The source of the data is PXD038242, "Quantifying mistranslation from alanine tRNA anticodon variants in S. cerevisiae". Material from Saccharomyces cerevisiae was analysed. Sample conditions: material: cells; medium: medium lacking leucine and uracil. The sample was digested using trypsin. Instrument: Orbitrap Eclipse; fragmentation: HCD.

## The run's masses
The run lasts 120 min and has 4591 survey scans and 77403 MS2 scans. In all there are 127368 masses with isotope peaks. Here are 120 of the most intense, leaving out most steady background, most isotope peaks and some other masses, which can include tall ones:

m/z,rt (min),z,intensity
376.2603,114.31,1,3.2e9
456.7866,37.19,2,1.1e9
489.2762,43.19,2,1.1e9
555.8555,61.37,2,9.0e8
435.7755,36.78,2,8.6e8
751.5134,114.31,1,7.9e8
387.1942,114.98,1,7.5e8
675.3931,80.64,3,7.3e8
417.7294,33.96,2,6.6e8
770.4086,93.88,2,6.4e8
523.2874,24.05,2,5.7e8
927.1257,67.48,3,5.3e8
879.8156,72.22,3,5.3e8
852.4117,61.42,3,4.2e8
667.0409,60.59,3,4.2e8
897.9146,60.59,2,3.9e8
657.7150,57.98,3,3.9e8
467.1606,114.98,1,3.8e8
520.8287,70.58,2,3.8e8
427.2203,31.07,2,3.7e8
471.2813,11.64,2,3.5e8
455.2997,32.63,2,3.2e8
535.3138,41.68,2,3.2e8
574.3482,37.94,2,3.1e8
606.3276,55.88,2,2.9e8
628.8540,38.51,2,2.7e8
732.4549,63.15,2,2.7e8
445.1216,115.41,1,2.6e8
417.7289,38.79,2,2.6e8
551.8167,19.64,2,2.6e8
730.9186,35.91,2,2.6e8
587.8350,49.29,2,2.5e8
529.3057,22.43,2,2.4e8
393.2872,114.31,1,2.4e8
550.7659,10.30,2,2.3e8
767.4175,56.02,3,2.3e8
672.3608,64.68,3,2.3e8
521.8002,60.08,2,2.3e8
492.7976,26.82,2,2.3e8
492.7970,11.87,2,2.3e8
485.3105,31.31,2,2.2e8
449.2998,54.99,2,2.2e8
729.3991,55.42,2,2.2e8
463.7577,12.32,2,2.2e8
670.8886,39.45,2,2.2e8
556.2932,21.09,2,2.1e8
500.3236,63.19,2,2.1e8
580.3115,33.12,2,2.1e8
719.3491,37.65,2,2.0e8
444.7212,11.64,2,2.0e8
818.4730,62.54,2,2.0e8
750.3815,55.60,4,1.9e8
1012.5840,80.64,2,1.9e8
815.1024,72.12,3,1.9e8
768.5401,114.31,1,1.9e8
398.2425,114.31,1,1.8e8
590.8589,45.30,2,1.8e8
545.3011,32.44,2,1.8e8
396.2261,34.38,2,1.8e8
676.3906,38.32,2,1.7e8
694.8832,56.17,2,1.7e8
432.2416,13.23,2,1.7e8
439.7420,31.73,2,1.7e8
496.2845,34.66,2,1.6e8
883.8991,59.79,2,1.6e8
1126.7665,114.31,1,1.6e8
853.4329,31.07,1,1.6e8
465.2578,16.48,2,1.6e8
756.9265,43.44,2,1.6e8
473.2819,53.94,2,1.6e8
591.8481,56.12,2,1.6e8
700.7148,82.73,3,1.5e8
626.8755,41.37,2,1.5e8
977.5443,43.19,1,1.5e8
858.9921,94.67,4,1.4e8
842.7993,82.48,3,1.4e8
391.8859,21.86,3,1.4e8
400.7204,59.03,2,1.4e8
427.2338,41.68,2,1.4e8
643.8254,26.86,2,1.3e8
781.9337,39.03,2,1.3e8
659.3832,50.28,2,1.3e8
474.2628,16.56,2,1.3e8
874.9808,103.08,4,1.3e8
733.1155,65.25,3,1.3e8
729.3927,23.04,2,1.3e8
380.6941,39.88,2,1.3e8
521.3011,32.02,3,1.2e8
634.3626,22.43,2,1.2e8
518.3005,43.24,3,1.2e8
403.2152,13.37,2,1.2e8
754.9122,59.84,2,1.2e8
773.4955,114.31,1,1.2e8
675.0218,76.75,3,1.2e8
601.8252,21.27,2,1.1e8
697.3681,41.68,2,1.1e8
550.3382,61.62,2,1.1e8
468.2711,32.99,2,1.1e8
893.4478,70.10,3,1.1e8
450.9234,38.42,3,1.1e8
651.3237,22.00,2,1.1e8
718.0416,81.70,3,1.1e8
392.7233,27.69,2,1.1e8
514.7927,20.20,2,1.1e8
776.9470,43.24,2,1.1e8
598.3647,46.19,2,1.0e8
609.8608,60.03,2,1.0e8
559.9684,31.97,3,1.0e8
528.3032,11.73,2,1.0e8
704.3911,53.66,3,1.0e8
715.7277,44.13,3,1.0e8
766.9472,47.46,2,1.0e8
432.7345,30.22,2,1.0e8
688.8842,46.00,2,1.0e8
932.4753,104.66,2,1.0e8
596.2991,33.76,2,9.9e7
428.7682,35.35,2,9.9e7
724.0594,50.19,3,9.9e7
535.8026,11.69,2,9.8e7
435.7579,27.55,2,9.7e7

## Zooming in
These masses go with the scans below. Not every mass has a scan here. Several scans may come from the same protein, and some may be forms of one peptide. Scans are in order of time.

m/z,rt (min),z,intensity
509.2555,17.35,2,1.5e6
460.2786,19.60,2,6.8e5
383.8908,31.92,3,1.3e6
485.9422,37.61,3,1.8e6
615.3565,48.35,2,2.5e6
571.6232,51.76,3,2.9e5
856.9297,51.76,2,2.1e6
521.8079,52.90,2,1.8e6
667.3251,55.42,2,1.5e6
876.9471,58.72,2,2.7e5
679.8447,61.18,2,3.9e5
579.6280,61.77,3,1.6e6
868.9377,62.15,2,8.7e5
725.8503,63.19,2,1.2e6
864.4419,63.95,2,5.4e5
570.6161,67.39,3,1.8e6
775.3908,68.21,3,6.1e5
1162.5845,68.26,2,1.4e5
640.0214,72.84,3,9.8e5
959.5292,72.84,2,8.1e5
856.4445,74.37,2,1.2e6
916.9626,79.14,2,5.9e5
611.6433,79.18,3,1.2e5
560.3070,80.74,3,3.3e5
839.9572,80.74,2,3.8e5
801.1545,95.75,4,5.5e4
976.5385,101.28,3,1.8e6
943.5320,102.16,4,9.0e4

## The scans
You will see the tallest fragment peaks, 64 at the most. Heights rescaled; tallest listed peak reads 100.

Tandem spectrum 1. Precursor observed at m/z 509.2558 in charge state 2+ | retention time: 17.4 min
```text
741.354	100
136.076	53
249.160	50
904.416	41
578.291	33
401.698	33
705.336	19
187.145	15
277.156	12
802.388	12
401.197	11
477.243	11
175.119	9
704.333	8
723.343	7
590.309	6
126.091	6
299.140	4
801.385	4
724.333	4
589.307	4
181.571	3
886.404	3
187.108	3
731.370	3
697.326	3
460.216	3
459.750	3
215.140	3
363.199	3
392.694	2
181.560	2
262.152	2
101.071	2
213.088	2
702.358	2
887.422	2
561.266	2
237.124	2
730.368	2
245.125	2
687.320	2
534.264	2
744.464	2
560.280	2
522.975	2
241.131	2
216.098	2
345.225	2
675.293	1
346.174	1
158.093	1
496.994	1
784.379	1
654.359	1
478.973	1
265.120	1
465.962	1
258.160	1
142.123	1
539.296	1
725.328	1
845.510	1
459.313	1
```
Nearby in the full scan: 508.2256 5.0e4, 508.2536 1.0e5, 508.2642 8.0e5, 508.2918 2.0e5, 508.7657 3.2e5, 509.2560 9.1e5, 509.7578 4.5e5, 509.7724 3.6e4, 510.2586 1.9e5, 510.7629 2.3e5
Shortlist:
  IYYTNTSR | 0.99
Source protein: Midasin (MDN1, Q12019)
Fragment annotation: imm(Y) = 136.076; y1-NH3 = 158.093; y1 = 175.119; internal TN = 216.098; internal YT-CO = 237.124; y2-NH3 = 245.125; a2 = 249.160; y2 = 262.152; internal YT = 265.120; b2 = 277.156; y3-NH3 = 346.174; y3 = 363.199; y4-NH3 = 460.216; y4 = 477.243; y5-H2O = 560.280; y5-NH3 = 561.266; y5 = 578.291; y6-H2O = 723.343; y6-NH3 = 724.333; y6 = 741.354; y7-H2O = 886.404; y7 = 904.416

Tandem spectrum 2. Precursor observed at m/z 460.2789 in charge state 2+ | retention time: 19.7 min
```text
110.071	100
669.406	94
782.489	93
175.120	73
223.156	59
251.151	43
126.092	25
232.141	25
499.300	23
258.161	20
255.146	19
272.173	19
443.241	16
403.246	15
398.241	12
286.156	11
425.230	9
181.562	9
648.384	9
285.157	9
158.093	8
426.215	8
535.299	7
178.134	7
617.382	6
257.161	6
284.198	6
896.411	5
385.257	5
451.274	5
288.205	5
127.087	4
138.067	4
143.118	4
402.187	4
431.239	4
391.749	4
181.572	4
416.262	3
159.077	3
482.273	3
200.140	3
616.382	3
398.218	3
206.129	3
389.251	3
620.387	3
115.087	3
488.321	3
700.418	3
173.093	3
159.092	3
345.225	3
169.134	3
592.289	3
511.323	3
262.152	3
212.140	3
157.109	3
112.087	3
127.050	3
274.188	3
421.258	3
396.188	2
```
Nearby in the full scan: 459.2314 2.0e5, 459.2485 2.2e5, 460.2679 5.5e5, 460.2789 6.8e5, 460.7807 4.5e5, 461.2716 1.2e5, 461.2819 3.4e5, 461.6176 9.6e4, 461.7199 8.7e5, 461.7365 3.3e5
Shortlist:
  HLK[+42.0106]NIPR | 0.99
Source protein: Midasin (MDN1, Q12019)
Fragment annotation: imm(H) = 110.071; imm(R-NH3) = 112.087; imm(K(ac)-NH3) = 126.092; imm(K(ac)) = 143.118; y1-H2O = 157.109; y1-NH3 = 158.093; y1 = 175.120; a2 = 223.156; b2 = 251.151; y2-NH3 = 255.146; internal K[+42.0106]N-CO = 257.161; y2 = 272.173; internal LK[+42.0106] = 284.198; internal K[+42.0106]N = 285.157; y3 = 385.257; y6^2 = 391.749; internal LK[+42.0106]N = 398.241; b3-H2O = 403.246; b3 = 421.258; parent-H2O^2 = 451.274; y4-NH3 = 482.273; y4 = 499.300; internal LK[+42.0106]NI = 511.323; b4 = 535.299; a5 = 620.387; b5 = 648.384; y5 = 669.406; y6 = 782.489

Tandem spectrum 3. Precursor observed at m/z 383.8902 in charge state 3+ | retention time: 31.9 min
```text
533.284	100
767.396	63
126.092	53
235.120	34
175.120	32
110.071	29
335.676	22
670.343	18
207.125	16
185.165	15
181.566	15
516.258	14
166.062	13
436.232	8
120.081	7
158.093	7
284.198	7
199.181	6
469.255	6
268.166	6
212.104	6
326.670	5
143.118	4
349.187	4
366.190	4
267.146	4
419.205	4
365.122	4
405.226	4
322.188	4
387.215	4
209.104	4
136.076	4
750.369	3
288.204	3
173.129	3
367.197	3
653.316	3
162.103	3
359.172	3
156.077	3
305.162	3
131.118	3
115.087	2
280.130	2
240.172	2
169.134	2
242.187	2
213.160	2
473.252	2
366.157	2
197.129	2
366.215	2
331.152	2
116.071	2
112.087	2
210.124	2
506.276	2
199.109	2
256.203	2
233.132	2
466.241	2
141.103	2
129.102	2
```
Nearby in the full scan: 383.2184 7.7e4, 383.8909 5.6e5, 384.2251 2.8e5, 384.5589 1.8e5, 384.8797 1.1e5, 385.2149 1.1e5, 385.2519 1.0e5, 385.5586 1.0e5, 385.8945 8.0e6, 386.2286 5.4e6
Shortlist:
  VLK[+42.0106]PHPNFR | 0.99
Source protein: Midasin (MDN1, Q12019)
Fragment annotation: imm(H) = 110.071; imm(R-NH3) = 112.087; imm(F) = 120.081; imm(K(ac)-NH3) = 126.092; imm(K(ac)) = 143.118; y1-NH3 = 158.093; y1 = 175.120; a2 = 185.165; internal PH-CO = 207.125; internal PN = 212.104; b2 = 213.160; internal PH = 235.120; internal K[+42.0106]P-CO = 240.172; internal LK[+42.0106]-CO = 256.203; y4^2 = 267.146; internal K[+42.0106]P = 268.166; internal LK[+42.0106] = 284.198; y2-NH3 = 305.162; y2 = 322.188; y5^2 = 335.676; internal PNF = 359.172; internal K[+42.0106]PH = 405.226; y3-NH3 = 419.205; y3 = 436.232; y7^2 = 469.255; y4-NH3 = 516.258; y4 = 533.284; y5-NH3 = 653.316; y5 = 670.343; y6-NH3 = 750.369; y6 = 767.396

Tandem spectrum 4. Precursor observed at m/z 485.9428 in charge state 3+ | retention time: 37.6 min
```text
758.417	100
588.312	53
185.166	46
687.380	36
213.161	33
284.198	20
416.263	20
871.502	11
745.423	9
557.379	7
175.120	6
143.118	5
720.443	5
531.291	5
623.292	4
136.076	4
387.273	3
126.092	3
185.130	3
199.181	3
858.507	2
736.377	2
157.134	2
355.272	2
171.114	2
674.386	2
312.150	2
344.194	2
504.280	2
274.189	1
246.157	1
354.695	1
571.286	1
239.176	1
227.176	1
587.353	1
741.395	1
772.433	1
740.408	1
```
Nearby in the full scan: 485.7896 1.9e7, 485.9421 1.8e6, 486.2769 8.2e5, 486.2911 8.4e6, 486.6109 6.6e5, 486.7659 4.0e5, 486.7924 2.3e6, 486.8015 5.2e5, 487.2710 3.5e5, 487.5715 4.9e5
Shortlist:
  K[+42.0106]SHNNLYK[+42.0106]IVR | 0.40
Source protein: Midasin (MDN1, Q12019), if the peptide is right
Fragment annotation: imm(K(ac)-NH3) = 126.092; imm(Y) = 136.076; a1 = 143.118; y1 = 175.120; y2 = 274.189; b5^2 = 312.150; y3 = 387.273; y4 = 557.379; b5 = 623.292; y5 = 720.443; b6 = 736.377

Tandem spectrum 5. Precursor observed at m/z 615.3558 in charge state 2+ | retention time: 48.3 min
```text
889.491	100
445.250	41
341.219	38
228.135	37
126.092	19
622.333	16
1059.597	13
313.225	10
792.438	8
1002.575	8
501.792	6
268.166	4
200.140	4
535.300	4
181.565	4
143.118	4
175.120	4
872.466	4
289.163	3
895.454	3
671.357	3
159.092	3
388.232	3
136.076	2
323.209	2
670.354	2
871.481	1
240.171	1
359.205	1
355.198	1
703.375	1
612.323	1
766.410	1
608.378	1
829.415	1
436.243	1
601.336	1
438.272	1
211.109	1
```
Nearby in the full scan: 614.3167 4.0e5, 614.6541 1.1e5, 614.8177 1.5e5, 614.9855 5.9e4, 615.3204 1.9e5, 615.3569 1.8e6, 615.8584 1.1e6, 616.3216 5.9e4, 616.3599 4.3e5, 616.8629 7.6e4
Shortlist:
  K[+42.0106]GLPK[+42.0106]SFVNR | 0.90
Source protein: Midasin (MDN1, Q12019)
Fragment annotation: imm(K(ac)-NH3) = 126.092; a1 = 143.118; y1 = 175.120; a2 = 200.140; b2-NH3 = 211.109; b2 = 228.135; internal PK[+42.0106]-CO = 240.171; internal PK[+42.0106] = 268.166; y2 = 289.163; a3 = 313.225; b3-H2O = 323.209; b3 = 341.219; internal PK[+42.0106]S = 355.198; y3 = 388.232; y7-H2O^2 = 436.243; b4 = 438.272; y7^2 = 445.250; y8^2 = 501.792; y4 = 535.300; internal PK[+42.0106]SFV = 601.336; b5 = 608.378; y5 = 622.333; y6 = 792.438; y7-H2O = 871.481; y7-NH3 = 872.466; y7 = 889.491; y8 = 1002.575; y9 = 1059.597

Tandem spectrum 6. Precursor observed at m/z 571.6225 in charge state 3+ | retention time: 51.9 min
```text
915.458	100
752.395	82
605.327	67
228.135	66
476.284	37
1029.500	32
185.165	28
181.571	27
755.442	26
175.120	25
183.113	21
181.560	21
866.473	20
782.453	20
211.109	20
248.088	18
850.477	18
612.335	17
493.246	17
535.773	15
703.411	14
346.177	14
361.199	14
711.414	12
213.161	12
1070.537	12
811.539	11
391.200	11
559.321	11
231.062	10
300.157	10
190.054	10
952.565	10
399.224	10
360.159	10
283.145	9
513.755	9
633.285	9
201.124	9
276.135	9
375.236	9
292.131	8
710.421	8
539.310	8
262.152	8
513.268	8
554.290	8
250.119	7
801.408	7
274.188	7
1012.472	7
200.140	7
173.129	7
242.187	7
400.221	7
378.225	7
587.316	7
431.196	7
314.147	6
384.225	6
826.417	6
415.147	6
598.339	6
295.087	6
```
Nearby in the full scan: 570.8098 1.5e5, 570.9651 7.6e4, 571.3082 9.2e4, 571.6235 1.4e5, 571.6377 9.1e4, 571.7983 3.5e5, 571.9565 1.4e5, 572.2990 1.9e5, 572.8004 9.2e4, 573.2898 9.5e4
Shortlist:
  SAASNPSDDIPVAAIER | 0.90
Source protein: Midasin (MDN1, Q12019)
Fragment annotation: y1 = 175.120; y7^2 = 378.225; y3-NH3 = 400.221; y5 = 559.321; y7 = 755.442
Probably co-isolated: LNYFETISR, 2+, precursor 571.80. Ions: b2 = 228.135; y2 = 262.152; y3 = 375.236; b3 = 391.200; y4 = 476.284; y5 = 605.327; y6 = 752.395; y7 = 915.458; y8 = 1029.500

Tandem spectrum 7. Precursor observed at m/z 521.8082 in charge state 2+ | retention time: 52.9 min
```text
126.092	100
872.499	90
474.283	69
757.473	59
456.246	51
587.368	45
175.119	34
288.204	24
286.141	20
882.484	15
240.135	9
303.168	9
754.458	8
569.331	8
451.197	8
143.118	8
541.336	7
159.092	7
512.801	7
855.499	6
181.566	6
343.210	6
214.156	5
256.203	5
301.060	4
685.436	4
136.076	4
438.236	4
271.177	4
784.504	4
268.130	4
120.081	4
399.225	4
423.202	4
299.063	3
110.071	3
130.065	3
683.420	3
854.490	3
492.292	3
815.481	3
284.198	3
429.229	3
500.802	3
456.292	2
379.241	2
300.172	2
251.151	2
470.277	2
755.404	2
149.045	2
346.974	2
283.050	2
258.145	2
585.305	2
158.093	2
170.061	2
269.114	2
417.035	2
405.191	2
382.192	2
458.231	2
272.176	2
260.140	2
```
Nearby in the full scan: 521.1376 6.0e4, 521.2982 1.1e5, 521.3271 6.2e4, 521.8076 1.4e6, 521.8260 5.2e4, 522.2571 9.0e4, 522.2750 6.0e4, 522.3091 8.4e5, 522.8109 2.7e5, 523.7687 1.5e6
Shortlist:
  K[+42.0106]DK[+42.0106]IWLR | 0.90
Source protein: Midasin (MDN1, Q12019)
Fragment annotation: imm(K(ac)-NH3) = 126.092; a1 = 143.118; y1-NH3 = 158.093; imm(W) = 159.092; y1 = 175.119; internal K[+42.0106]I-CO = 256.203; a2 = 258.145; b2-H2O = 268.130; b2-NH3 = 269.114; y2-NH3 = 271.177; internal IW-CO = 272.176; internal K[+42.0106]I = 284.198; b2 = 286.141; y2 = 288.204; internal IW = 300.172; y5^2 = 379.241; internal DK[+42.0106]I = 399.225; b3-H2O = 438.236; b3 = 456.246; internal K[+42.0106]IW = 470.277; y3 = 474.283; parent-H2O^2 = 512.801; a4 = 541.336; b4 = 569.331; internal DK[+42.0106]IW = 585.305; y4 = 587.368; b5 = 755.404; y5 = 757.473; y6-H2O = 854.490; y6 = 872.499

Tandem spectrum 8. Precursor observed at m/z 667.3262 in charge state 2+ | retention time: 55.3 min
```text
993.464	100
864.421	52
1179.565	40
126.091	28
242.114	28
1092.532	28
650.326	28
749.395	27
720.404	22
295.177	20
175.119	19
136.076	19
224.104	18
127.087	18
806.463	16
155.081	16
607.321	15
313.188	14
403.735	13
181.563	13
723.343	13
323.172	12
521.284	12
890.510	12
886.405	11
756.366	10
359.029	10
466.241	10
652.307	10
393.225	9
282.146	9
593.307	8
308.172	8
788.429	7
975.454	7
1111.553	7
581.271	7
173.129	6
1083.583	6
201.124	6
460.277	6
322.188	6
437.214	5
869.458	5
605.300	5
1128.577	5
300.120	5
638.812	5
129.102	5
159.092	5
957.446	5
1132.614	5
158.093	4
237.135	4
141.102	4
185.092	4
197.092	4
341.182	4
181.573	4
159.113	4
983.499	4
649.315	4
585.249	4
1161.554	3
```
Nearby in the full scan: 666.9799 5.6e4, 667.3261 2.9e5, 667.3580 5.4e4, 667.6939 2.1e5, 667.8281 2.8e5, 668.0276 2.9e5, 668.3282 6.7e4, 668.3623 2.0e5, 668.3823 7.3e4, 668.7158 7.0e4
Shortlist:
  GPSVEDVEQAFR | 0.99
Source protein: Midasin (MDN1, Q12019)
Fragment annotation: a2 = 127.087; b2 = 155.081; y1-NH3 = 158.093; y1 = 175.119; internal PS = 185.092; b3-H2O = 224.104; b3 = 242.114; a4 = 313.188; y2 = 322.188; b4-H2O = 323.172; b4 = 341.182; y3 = 393.225; y4 = 521.284; b6 = 585.249; y11^2 = 638.812; y5 = 650.326; y6 = 749.395; y7 = 864.421; y8-H2O = 975.454; y8 = 993.464; y9 = 1092.532; y10-H2O = 1161.554; y10 = 1179.565

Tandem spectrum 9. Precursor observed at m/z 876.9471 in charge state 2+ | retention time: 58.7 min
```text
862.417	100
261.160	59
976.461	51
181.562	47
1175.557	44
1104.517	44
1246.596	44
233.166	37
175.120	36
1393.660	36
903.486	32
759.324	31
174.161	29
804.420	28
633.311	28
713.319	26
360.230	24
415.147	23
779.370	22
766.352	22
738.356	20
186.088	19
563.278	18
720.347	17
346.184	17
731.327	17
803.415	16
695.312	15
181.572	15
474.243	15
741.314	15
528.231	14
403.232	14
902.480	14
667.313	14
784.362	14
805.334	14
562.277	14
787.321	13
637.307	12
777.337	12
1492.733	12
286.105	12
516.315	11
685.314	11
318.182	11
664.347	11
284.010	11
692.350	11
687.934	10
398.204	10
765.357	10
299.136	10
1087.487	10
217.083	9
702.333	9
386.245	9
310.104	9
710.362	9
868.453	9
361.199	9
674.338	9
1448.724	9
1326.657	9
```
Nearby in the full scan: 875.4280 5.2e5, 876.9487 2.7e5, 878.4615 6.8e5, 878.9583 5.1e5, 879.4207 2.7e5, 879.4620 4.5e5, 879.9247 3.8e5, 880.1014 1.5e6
Shortlist:
  FLVFAAQNPQYQGGGR | 0.99
Source protein: Midasin (MDN1, Q12019)
Fragment annotation: y1 = 175.120; internal QG = 186.088; a2 = 233.166; b2 = 261.160; internal VFA = 318.182; y4 = 346.184; b3 = 360.230; y5 = 474.243; y6 = 637.307; y14-NH3^2 = 738.356; y15^2 = 803.415; y8 = 862.417; y9 = 976.461; y10-NH3 = 1087.487; y10 = 1104.517; y11 = 1175.557; y12 = 1246.596; y13 = 1393.660; y14 = 1492.733

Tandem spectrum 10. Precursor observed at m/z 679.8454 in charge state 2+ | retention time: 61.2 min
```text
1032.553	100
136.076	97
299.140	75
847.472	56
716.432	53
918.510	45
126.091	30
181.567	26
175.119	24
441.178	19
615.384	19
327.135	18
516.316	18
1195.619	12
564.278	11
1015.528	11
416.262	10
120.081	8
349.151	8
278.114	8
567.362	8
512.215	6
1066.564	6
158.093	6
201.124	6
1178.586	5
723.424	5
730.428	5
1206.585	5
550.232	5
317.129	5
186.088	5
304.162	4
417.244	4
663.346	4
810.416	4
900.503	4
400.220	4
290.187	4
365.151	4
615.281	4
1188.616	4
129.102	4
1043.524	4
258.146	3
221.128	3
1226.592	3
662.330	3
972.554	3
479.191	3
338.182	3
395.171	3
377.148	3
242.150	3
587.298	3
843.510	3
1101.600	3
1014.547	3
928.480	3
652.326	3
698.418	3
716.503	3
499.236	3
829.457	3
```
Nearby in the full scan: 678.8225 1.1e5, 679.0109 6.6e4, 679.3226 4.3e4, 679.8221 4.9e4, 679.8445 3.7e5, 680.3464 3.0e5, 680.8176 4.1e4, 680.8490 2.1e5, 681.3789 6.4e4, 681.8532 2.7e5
Shortlist:
  YYNAMTVVLER | 0.99
Source protein: Midasin (MDN1, Q12019)
Fragment annotation: imm(Y) = 136.076; y1-NH3 = 158.093; y1 = 175.119; internal NA = 186.088; internal TV = 201.124; internal YN = 278.114; a2 = 299.140; y2 = 304.162; internal NAM = 317.129; b2 = 327.135; internal YNA = 349.151; y3-NH3 = 400.220; y3 = 417.244; b3 = 441.178; b4 = 512.215; y4 = 516.316; y5 = 615.384; y6-H2O = 698.418; y6 = 716.432; y7-H2O = 829.457; y7 = 847.472; y8-H2O = 900.503; y8 = 918.510; y9-H2O = 1014.547; y9-NH3 = 1015.528; y9 = 1032.553; y10-NH3 = 1178.586; y10 = 1195.619

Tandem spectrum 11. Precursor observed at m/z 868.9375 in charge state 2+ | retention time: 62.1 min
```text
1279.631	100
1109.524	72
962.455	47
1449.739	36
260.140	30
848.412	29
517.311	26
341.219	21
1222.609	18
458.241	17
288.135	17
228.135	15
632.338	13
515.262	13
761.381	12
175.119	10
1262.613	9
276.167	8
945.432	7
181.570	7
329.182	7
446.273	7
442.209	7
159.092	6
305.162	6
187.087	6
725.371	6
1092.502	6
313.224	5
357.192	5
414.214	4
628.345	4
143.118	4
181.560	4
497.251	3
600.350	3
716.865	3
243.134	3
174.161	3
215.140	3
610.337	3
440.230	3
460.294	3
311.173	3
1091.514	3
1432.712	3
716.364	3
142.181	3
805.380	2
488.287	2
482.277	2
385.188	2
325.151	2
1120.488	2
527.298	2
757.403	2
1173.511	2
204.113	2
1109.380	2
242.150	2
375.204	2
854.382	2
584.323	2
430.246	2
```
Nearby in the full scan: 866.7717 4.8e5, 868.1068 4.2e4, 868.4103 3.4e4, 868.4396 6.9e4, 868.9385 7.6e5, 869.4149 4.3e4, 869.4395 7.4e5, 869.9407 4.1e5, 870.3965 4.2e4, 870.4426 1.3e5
Shortlist:
  TWK[+42.0106]GLFNSEDAK[+42.0106]TR | 0.90
Source protein: Midasin (MDN1, Q12019)
Fragment annotation: imm(K(ac)) = 143.118; imm(W) = 159.092; y1 = 175.119; internal K[+42.0106]G = 228.135; internal AK[+42.0106] = 242.150; a2 = 260.140; y2 = 276.167; b2 = 288.135; internal K[+42.0106]GL = 341.219; internal WK[+42.0106] = 357.192; internal LFN = 375.204; internal WK[+42.0106]G = 414.214; a3 = 430.246; b3-H2O = 440.230; y3 = 446.273; b3 = 458.241; internal K[+42.0106]GLF = 488.287; b4-H2O = 497.251; b4 = 515.262; y4 = 517.311; internal WK[+42.0106]GL = 527.298; a5 = 600.350; b5-H2O = 610.337; b5 = 628.345; y5 = 632.338; y12-H2O^2 = 716.364; y12-NH3^2 = 716.865; y12^2 = 725.371; b6-H2O = 757.403; y6 = 761.381; y7 = 848.412; y8-NH3 = 945.432; y8 = 962.455; y9-H2O = 1091.514; y9-NH3 = 1092.502; y9 = 1109.524; y10 = 1222.609; y11-NH3 = 1262.613; y11 = 1279.631; y12-NH3 = 1432.712; y12 = 1449.739

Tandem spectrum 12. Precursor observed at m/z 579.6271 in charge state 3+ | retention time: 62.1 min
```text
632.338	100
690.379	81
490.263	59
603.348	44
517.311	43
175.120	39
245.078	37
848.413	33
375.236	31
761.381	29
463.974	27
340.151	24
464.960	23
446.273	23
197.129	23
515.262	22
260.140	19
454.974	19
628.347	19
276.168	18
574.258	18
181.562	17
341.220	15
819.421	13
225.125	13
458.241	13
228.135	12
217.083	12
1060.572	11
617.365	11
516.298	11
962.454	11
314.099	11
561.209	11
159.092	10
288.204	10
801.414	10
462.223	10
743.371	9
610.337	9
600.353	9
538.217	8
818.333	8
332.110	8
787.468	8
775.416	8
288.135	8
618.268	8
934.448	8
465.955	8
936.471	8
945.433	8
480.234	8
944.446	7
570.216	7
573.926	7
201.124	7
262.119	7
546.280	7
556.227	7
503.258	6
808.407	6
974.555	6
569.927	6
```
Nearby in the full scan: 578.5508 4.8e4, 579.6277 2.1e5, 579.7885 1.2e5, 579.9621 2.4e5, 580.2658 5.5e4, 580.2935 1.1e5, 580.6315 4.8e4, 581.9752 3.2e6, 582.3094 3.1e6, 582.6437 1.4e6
The same neutral mass as scan 11, at another charge and at about the same time. The peaks in common include scan 11's y1, y2, y3, y4, y5, y6, y7 and y8.
Shortlist:
  TWK[+42.0106]GLFNSEDAK[+42.0106]TR | 0.90
Source protein: Midasin (MDN1, Q12019)
Fragment annotation: imm(W) = 159.092; y1 = 175.120; a2 = 260.140; y2 = 276.168; b2 = 288.135; internal SED-H2O = 314.099; internal SED = 332.110; internal K[+42.0106]GL = 341.220; y3 = 446.273; b3 = 458.241; b8-NH3^2 = 480.234; b4 = 515.262; y4 = 517.311; a5 = 600.353; b5-H2O = 610.337; b5 = 628.347; y5 = 632.338; y6-H2O = 743.371; y6 = 761.381; b6 = 775.416; y7 = 848.413; y8-H2O = 944.446; y8-NH3 = 945.433; y8 = 962.454

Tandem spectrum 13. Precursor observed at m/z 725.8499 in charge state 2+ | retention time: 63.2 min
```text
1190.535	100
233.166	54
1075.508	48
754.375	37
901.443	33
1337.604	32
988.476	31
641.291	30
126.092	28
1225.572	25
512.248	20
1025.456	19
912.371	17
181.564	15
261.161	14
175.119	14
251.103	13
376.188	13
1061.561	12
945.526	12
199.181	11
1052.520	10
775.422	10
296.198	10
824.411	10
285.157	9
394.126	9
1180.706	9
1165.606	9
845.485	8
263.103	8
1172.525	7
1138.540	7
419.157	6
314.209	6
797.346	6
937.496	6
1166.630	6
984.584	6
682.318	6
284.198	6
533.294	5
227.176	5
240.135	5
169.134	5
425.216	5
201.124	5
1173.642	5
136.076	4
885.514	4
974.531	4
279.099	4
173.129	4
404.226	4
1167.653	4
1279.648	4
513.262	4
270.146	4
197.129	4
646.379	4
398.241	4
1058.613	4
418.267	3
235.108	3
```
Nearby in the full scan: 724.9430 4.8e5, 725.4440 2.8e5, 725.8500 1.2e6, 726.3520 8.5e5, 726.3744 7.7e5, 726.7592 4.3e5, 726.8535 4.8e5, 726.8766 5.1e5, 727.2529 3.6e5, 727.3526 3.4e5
Shortlist:
  IFDSSFIESYSR | 0.99
Source protein: Midasin (MDN1, Q12019)
Fragment annotation: imm(Y) = 136.076; y1 = 175.119; a2 = 233.166; internal SF = 235.108; internal SY = 251.103; b2 = 261.161; internal FD = 263.103; b3 = 376.188; y3 = 425.216; y4 = 512.248; y5 = 641.291; y6 = 754.375; y7 = 901.443; y8 = 988.476; y9 = 1075.508; y10-H2O = 1172.525; y10 = 1190.535; y11 = 1337.604

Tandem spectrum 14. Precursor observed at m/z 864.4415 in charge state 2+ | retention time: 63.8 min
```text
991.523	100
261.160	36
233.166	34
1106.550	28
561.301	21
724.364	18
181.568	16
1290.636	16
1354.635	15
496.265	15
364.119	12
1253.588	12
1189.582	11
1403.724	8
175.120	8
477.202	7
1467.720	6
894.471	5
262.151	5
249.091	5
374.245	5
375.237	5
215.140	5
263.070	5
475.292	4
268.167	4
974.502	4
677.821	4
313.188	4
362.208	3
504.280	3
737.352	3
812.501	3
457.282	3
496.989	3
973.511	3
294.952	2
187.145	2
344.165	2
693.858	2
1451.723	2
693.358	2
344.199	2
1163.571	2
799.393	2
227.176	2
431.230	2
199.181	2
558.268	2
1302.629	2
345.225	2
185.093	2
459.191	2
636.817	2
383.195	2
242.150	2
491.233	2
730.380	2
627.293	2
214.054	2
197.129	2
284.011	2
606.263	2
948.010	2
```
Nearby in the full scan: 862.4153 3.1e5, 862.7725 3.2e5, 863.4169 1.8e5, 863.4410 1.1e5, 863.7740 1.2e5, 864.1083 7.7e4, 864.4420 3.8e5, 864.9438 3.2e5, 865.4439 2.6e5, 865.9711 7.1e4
Shortlist:
  LFLTM[+15.9949]DPK[+42.0106]YGELSR | 0.99
Source protein: Midasin (MDN1, Q12019)
Fragment annotation: y1 = 175.120; internal LT-CO = 187.145; internal LT-H2O = 197.129; internal LT = 215.140; a2 = 233.166; internal TM[+15.9949] = 249.091; b2 = 261.160; y2 = 262.151; internal M[+15.9949]D = 263.070; internal PK[+42.0106] = 268.167; internal FLT-H2O = 344.199; internal FLT = 362.208; internal TM[+15.9949]D = 364.119; b3 = 374.245; y3 = 375.237; internal DPK[+42.0106] = 383.195; internal PK[+42.0106]Y = 431.230; b4-H2O = 457.282; b4 = 475.292; internal LTM[+15.9949]D = 477.202; y8^2 = 496.265; y4 = 504.280; y5 = 561.301; y10^2 = 627.293; y11^2 = 677.821; y6 = 724.364; internal PK[+42.0106]YGEL = 730.380; b6 = 737.352; y7 = 894.471; y8-H2O = 973.511; y8-NH3 = 974.502; y8 = 991.523; y9 = 1106.550; y10-CH4SO = 1189.582; y10 = 1253.588; y11-CH4SO = 1290.636; y11 = 1354.635; y12-CH4SO = 1403.724; y12 = 1467.720

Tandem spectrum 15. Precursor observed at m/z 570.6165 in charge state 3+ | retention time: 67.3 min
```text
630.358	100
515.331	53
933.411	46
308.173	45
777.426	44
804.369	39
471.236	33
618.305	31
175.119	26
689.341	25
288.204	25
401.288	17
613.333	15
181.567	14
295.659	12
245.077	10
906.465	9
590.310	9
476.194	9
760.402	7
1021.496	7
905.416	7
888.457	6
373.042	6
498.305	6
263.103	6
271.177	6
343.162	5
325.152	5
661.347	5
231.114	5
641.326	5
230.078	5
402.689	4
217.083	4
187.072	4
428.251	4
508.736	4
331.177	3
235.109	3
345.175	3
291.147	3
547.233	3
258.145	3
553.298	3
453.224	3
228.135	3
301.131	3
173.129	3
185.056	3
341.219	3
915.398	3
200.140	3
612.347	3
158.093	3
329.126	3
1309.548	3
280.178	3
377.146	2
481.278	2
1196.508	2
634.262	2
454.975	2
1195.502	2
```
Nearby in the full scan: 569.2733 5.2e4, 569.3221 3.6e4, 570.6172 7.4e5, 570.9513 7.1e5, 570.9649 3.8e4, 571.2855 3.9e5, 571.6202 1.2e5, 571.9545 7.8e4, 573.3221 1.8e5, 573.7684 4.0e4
Shortlist:
  K[+42.0106]HYFADEFDNLIR | 0.98
Source protein: Midasin (MDN1, Q12019)
Fragment annotation: y1-NH3 = 158.093; y1 = 175.119; internal AD = 187.072; internal NL-CO = 200.140; internal DE-CO = 217.083; internal NL = 228.135; internal DN = 230.078; internal FD-CO = 235.109; internal DE = 245.077; internal FD = 263.103; y2-NH3 = 271.177; a2 = 280.178; y2 = 288.204; b2-NH3 = 291.147; internal HY = 301.131; b2 = 308.173; internal NLI = 341.219; internal DNL = 343.162; b5^2 = 345.175; internal FDN = 377.146; y3 = 401.288; b6^2 = 402.689; b3-H2O = 453.224; b3 = 471.236; y4-NH3 = 498.305; y4 = 515.331; a4 = 590.310; y5-H2O = 612.347; y5-NH3 = 613.333; b4 = 618.305; y5 = 630.358; a5 = 661.347; b5 = 689.341; y6-NH3 = 760.402; y6 = 777.426; b6 = 804.369; y7-H2O = 888.457; a7 = 905.416; y7 = 906.465; b7-H2O = 915.398; b7 = 933.411; y8 = 1021.496; b9 = 1195.502; b9+i = 1196.508; b10 = 1309.548

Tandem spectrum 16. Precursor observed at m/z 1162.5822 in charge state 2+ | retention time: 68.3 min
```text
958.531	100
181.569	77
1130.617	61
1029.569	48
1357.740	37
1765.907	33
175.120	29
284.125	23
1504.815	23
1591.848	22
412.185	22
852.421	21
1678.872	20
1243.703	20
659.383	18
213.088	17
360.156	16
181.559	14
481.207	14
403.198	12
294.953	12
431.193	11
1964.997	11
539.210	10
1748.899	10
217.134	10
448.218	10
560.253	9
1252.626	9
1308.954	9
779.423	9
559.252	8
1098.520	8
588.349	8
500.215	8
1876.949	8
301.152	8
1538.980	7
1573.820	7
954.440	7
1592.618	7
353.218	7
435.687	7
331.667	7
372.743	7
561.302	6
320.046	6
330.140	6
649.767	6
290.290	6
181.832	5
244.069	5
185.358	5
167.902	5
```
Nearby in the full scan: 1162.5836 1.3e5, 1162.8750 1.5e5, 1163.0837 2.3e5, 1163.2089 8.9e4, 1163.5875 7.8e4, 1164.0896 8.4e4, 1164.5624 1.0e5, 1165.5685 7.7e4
Shortlist:
  FPDAQSSSFNLTAPTTASNLVR | 0.99
Source protein: Midasin (MDN1, Q12019)
Fragment annotation: y1 = 175.120; internal PD = 213.088; a2 = 217.134; internal PDA = 284.125; b3 = 360.156; a4 = 403.198; internal PDAQ = 412.185; b4 = 431.193; b5 = 559.252; y5 = 588.349; y6 = 659.383; y9 = 958.531; y10 = 1029.569; y11 = 1130.617; y12 = 1243.703; y13 = 1357.740; y14 = 1504.815; y15 = 1591.848; y16 = 1678.872; y17 = 1765.907; y18-NH3 = 1876.949; y19 = 1964.997

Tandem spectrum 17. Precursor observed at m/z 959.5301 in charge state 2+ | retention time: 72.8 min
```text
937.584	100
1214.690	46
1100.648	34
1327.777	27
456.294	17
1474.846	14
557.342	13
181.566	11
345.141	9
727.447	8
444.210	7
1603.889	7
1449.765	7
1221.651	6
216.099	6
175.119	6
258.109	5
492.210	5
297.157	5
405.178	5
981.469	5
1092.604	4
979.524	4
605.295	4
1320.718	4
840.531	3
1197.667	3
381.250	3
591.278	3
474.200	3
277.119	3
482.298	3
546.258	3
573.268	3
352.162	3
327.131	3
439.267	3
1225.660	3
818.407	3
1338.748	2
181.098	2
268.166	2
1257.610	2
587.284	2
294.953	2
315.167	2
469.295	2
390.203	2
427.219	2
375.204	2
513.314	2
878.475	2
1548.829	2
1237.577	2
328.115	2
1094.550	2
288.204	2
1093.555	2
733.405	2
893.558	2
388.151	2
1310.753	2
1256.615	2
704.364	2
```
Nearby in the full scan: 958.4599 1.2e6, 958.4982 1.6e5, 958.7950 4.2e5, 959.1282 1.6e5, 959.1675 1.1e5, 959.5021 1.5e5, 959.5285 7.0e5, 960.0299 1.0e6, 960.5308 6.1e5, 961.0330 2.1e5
Shortlist:
  VSQEFLNYPIK[+42.0106]TPLAR | 0.99
Source protein: Midasin (MDN1, Q12019)
Fragment annotation: y1 = 175.119; internal SQ = 216.099; internal QE = 258.109; internal EF = 277.119; b3-H2O = 297.157; b3 = 315.167; internal SQE-H2O = 327.131; internal SQE = 345.141; internal FLN = 375.204; internal PIK[+42.0106] = 381.250; internal EFL = 390.203; internal QEF = 405.178; y4-NH3 = 439.267; b4 = 444.210; y4 = 456.294; y8^2 = 469.295; internal PIK[+42.0106]T = 482.298; internal SQEF = 492.210; y5 = 557.342; b5-H2O = 573.268; b5 = 591.278; b6 = 704.364; y6 = 727.447; b7 = 818.407; y7 = 840.531; y8 = 937.584; b8 = 981.469; y9 = 1100.648; y10-NH3 = 1197.667; y10 = 1214.690; y11-NH3 = 1310.753; y11 = 1327.777; y12 = 1474.846; y13 = 1603.889

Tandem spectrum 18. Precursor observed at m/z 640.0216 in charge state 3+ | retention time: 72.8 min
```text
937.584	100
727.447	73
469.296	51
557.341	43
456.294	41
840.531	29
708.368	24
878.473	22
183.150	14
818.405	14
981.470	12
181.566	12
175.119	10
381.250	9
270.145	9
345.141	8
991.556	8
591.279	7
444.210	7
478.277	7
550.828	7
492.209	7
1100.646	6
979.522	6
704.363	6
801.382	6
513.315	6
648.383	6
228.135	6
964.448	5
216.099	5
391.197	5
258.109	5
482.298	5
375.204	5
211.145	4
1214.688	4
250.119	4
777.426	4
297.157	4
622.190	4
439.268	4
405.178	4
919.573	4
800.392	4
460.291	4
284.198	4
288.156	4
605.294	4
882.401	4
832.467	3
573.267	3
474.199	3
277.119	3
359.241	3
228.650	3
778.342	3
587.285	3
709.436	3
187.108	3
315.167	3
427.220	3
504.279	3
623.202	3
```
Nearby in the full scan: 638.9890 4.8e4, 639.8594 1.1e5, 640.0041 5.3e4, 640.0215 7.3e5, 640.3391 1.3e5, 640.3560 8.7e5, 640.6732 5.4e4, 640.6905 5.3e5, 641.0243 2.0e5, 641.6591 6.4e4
The same neutral mass as scan 17, at another charge and at about the same time. Shared peaks include scan 17's y4, y5, y6, y7, y8, y8^2, y9 and y10.
Shortlist:
  VSQEFLNYPIK[+42.0106]TPLAR | 0.99
Source protein: Midasin (MDN1, Q12019)
Fragment annotation: y1 = 175.119; internal PI-CO = 183.150; b2 = 187.108; internal PI = 211.145; internal SQ = 216.099; internal LN = 228.135; y4^2 = 228.650; internal QE = 258.109; internal EF = 277.119; internal IK[+42.0106] = 284.198; b3-H2O = 297.157; b3 = 315.167; internal SQE = 345.141; y3 = 359.241; internal FLN = 375.204; internal PIK[+42.0106] = 381.250; internal LNY = 391.197; internal QEF = 405.178; y4-NH3 = 439.268; b4 = 444.210; y4 = 456.294; y8-H2O^2 = 460.291; y8^2 = 469.296; internal PIK[+42.0106]T = 482.298; internal SQEF = 492.209; y9^2 = 550.828; y5 = 557.341; b5-H2O = 573.267; b5 = 591.279; b6 = 704.363; y6-H2O = 709.436; y6 = 727.447; b7-H2O = 800.392; b7-NH3 = 801.382; b7 = 818.405; y7 = 840.531; y8-H2O = 919.573; y8 = 937.584; b8-NH3 = 964.448; b8 = 981.470; y9 = 1100.646; y10 = 1214.688

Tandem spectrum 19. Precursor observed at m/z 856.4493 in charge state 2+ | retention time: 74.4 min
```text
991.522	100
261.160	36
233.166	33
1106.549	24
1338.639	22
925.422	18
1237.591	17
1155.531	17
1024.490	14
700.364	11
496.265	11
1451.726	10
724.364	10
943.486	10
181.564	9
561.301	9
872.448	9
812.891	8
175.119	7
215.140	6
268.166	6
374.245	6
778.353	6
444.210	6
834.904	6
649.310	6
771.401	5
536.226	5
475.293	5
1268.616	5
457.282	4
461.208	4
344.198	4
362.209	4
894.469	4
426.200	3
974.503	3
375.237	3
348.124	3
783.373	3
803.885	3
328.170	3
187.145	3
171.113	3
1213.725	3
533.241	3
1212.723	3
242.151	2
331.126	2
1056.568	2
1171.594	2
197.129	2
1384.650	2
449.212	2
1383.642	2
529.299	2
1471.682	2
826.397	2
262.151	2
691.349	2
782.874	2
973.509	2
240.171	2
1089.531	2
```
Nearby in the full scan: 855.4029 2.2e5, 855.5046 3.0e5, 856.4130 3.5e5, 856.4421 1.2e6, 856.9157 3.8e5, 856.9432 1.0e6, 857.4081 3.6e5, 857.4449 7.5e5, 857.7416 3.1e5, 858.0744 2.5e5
Against scan 14, this peptide measures about 15.98 Da lighter. Shared peaks include that scan's y2, y3, y5, y6, y7, y8, y8^2 and y9. Moved by the same mass: scan 14's y10 to 1237.591, y11 to 1338.639, y12 to 1451.726.
Shortlist:
  LFLTMDPK[+42.0106]YGELSR | 0.90
Source protein: Midasin (MDN1, Q12019)
Fragment annotation: y1 = 175.119; internal LT-CO = 187.145; internal LT-H2O = 197.129; internal LT = 215.140; a2 = 233.166; internal PK[+42.0106]-CO = 240.171; b2 = 261.160; y2 = 262.151; internal PK[+42.0106] = 268.166; internal FLT-H2O = 344.198; internal TMD = 348.124; internal FLT = 362.209; b3 = 374.245; y3 = 375.237; b4-H2O = 457.282; internal LTMD = 461.208; b4 = 475.293; y8^2 = 496.265; y5 = 561.301; y6 = 724.364; y7 = 894.469; y8-H2O = 973.509; y8-NH3 = 974.503; y8 = 991.522; y9-NH3 = 1089.531; y9 = 1106.549; y10 = 1237.591; y11 = 1338.639; y12 = 1451.726
Probably co-isolated: LGASDIMVFEISNC[+57.0215]R, 2+, precursor 856.42. Ions: b2 = 171.113; b3 = 242.151; b5 = 444.210; y4 = 536.226; y5 = 649.310; y6 = 778.353; y7 = 925.422; y8 = 1024.490; y9 = 1155.531; y10 = 1268.616; y11 = 1383.642

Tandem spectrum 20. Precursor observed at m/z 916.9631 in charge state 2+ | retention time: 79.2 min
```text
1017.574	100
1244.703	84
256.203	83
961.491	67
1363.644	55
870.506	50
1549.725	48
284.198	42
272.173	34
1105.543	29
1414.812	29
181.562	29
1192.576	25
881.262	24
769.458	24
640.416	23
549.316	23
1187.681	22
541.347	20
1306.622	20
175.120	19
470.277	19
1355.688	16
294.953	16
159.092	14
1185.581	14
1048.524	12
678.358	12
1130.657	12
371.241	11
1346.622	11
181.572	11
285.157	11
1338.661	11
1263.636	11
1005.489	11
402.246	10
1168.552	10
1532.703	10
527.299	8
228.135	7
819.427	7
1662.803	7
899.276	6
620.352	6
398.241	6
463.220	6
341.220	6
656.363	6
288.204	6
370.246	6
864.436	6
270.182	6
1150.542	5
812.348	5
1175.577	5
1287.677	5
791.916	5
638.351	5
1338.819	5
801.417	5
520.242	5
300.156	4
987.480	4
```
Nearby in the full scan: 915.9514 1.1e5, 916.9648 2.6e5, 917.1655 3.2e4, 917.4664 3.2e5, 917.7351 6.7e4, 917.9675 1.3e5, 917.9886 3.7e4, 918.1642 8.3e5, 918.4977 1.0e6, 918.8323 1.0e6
Shortlist:
  K[+42.0106]LWGNSGSPWEFNLR | 0.99
Source protein: Midasin (MDN1, Q12019)
Fragment annotation: imm(W) = 159.092; y1 = 175.120; internal NL = 228.135; a2 = 256.203; b2 = 284.198; y2 = 288.204; y3 = 402.246; b3 = 470.277; b4 = 527.299; y4 = 549.316; y5 = 678.358; y6 = 864.436; y7 = 961.491; y8 = 1048.524; y9 = 1105.543; y10 = 1192.576; y11 = 1306.622; y12-NH3 = 1346.622; y12 = 1363.644; y13-NH3 = 1532.703; y13 = 1549.725; y14 = 1662.803

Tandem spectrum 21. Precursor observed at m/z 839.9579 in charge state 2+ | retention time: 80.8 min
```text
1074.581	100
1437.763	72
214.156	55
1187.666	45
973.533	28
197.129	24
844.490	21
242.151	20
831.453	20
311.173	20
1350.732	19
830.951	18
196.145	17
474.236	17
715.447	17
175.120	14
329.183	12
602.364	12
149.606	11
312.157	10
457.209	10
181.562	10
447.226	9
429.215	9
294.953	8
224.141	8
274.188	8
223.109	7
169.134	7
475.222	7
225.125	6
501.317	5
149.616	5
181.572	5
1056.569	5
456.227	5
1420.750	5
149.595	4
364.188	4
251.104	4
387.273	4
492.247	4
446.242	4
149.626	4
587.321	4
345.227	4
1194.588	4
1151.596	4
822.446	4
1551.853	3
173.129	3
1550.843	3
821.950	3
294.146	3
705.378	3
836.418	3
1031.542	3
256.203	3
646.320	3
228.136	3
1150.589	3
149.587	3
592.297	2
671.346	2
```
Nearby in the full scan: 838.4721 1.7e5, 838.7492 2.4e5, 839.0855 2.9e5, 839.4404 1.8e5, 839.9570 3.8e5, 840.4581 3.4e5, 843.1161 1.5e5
Shortlist:
  QISYITEELTNIVR | 0.99
Source protein: Midasin (MDN1, Q12019)
Fragment annotation: y1 = 175.120; a2 = 214.156; internal SY-CO = 223.109; b2-H2O = 224.141; b2-NH3 = 225.125; internal NI = 228.136; b2 = 242.151; internal SY = 251.104; y2 = 274.188; b3-H2O = 311.173; b3-NH3 = 312.157; b3 = 329.183; internal ISY = 364.188; y3 = 387.273; b4-H2O = 474.236; b4-NH3 = 475.222; b4 = 492.247; y4 = 501.317; b5-H2O = 587.321; y5 = 602.364; y6 = 715.447; parent-H2O^2 = 830.951; parent-H2O^2+i = 831.453; y7 = 844.490; y8 = 973.533; y9-H2O = 1056.569; y9 = 1074.581; y10 = 1187.666; y11 = 1350.732; y12 = 1437.763; y13 = 1550.843; y13+i = 1551.853

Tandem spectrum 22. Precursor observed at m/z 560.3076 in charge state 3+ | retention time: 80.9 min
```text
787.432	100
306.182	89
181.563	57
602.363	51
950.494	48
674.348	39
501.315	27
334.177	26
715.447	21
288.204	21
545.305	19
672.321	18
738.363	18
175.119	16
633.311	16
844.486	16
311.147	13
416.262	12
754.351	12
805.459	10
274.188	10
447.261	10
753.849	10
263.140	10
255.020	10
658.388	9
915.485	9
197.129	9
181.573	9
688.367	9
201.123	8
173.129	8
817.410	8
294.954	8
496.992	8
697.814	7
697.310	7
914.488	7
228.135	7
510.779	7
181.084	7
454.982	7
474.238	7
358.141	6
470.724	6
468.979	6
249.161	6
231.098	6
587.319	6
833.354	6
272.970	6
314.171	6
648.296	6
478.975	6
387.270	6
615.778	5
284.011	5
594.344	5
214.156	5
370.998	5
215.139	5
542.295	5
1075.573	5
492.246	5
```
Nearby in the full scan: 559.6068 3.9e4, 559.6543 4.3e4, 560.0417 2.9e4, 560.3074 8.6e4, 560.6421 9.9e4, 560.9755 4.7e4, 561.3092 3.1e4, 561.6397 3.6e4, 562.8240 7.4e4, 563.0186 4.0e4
The same neutral mass as scan 21, in a different charge state and at about the same time. Shared peaks include that scan's b4, y1, y2, y3, y4, y5, y6 and y7.
Shortlist:
  QISYITEELTNIVR | 0.99
Source protein: Midasin (MDN1, Q12019)
Fragment annotation: y1 = 175.119; a2 = 214.156; y2 = 274.188; y3 = 387.270; b4-H2O = 474.238; b4 = 492.246; y4 = 501.315; b5-H2O = 587.319; y5 = 602.363; b6-H2O = 688.367; y6 = 715.447; b7-H2O = 817.410; y7 = 844.486

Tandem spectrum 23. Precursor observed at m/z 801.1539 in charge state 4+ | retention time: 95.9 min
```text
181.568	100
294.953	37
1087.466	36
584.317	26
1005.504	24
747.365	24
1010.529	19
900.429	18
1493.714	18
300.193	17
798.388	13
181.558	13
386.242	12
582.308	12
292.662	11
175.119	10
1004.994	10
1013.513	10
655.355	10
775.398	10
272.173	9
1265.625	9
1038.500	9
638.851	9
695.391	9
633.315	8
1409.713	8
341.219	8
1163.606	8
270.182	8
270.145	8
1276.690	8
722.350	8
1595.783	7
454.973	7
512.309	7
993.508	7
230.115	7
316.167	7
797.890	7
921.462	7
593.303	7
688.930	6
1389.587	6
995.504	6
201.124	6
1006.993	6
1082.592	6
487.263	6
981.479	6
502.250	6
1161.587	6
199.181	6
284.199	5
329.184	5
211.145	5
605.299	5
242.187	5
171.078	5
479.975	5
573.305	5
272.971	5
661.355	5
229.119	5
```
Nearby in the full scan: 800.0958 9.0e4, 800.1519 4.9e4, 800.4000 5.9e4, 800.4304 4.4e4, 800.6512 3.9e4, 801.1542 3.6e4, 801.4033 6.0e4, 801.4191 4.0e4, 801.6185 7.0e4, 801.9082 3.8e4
Shortlist:
  K[+42.0106]VISGDEEIFTEK[+42.0106]LINTISDDDAPQSPR | 0.40
Source protein: Midasin (MDN1, Q12019), if the peptide is right
Fragment annotation: y1 = 175.119; a2 = 242.187; b2 = 270.182; y2 = 272.173; y5^2 = 292.662; internal VIS = 300.193; internal INT = 329.184; internal LIN = 341.219; y4 = 487.263; y5 = 584.317; y6 = 655.355; b8 = 900.429; b9-H2O = 995.504; b9 = 1013.513; y10 = 1087.466

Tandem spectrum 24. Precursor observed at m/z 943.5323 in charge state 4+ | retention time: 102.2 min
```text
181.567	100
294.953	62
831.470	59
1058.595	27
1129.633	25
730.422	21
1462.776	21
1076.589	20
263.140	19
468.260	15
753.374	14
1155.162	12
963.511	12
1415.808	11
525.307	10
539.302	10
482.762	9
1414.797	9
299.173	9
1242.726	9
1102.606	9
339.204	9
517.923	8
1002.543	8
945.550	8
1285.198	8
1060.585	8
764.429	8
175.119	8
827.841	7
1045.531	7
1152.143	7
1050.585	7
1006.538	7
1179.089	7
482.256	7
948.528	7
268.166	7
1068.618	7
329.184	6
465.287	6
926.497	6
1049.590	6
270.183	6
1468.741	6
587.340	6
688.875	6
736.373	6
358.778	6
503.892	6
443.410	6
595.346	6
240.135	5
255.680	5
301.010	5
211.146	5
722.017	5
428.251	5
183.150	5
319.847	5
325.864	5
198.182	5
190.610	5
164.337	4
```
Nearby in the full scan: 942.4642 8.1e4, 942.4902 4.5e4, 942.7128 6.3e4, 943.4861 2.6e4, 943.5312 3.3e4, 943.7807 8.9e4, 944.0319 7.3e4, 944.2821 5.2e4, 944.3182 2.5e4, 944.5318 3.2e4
Shortlist:
  AM[+15.9949]QVHK[+42.0106]PILLEGSPGVGK[+42.0106]TSLITALANITGNK[+42.0106]LTR | 0.35
Source protein: Midasin (MDN1, Q12019), if the peptide is right
Fragment annotation: y1 = 175.119; internal LAN = 299.173; internal GK[+42.0106]T = 329.184; internal VGK[+42.0106]T = 428.251; b8^2 = 482.256; b10^2 = 595.346; y6 = 730.422; b6 = 753.374; y7 = 831.470; b8 = 963.511; y9 = 1058.595; b9 = 1076.589; y10 = 1129.633; y22^2 = 1155.162; y11 = 1242.726; y13 = 1414.797; y13+i = 1415.808; b13 = 1462.776

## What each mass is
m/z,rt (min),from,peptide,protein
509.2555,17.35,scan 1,IYYTNTSR,MDN1
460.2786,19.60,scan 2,HLK[+42.0106]NIPR,MDN1
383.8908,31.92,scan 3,VLK[+42.0106]PHPNFR,MDN1
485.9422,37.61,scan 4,K[+42.0106]SHNNLYK[+42.0106]IVR (only a guess),"MDN1, if the peptide is right"
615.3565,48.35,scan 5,K[+42.0106]GLPK[+42.0106]SFVNR,MDN1
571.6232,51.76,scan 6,SAASNPSDDIPVAAIER,MDN1
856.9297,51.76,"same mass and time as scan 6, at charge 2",SAASNPSDDIPVAAIER,MDN1
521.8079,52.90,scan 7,K[+42.0106]DK[+42.0106]IWLR,MDN1
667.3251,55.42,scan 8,GPSVEDVEQAFR,MDN1
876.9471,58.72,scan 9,FLVFAAQNPQYQGGGR,MDN1
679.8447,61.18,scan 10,YYNAMTVVLER,MDN1
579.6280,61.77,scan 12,TWK[+42.0106]GLFNSEDAK[+42.0106]TR,MDN1
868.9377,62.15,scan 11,TWK[+42.0106]GLFNSEDAK[+42.0106]TR,MDN1
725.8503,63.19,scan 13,IFDSSFIESYSR,MDN1
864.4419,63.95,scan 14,LFLTM[+15.9949]DPK[+42.0106]YGELSR,MDN1
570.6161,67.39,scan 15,K[+42.0106]HYFADEFDNLIR,MDN1
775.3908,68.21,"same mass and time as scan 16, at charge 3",FPDAQSSSFNLTAPTTASNLVR,MDN1
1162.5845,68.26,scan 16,FPDAQSSSFNLTAPTTASNLVR,MDN1
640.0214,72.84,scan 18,VSQEFLNYPIK[+42.0106]TPLAR,MDN1
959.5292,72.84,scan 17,VSQEFLNYPIK[+42.0106]TPLAR,MDN1
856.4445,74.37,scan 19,LFLTMDPK[+42.0106]YGELSR,MDN1
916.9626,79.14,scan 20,K[+42.0106]LWGNSGSPWEFNLR,MDN1
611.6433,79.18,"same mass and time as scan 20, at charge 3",K[+42.0106]LWGNSGSPWEFNLR,MDN1
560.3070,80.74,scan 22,QISYITEELTNIVR,MDN1
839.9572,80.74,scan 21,QISYITEELTNIVR,MDN1
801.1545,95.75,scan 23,K[+42.0106]VISGDEEIFTEK[+42.0106]LINTISDDDAPQSPR (only a guess),"MDN1, if the peptide is right"
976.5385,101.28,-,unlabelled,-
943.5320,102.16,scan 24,AM[+15.9949]QVHK[+42.0106]PILLEGSPGVGK[+42.0106]TSLITALANITGNK[+42.0106]LTR (only a guess),"MDN1, if the peptide is right"

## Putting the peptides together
- Scans 1, 2, 3, 5, 6, 7, 8, 9, 10, 11, 12, 13, 14, 15, 16, 17, 18, 19, 20, 21 and 22: 17 peptides of Midasin (MDN1, Q12019). These scans cover residues 1711-1732, 1853-1878, 1926-1940, 2101-2114, 2249-2271, 2508-2514, 2707-2719, 3324-3339, 3385-3398, 3725-3741, 3852-3863, 3909-3920, 4006-4016, 4019-4026 and 4688-4694 of its 4910 residues. Scans 4, 23 and 24 may belong here too.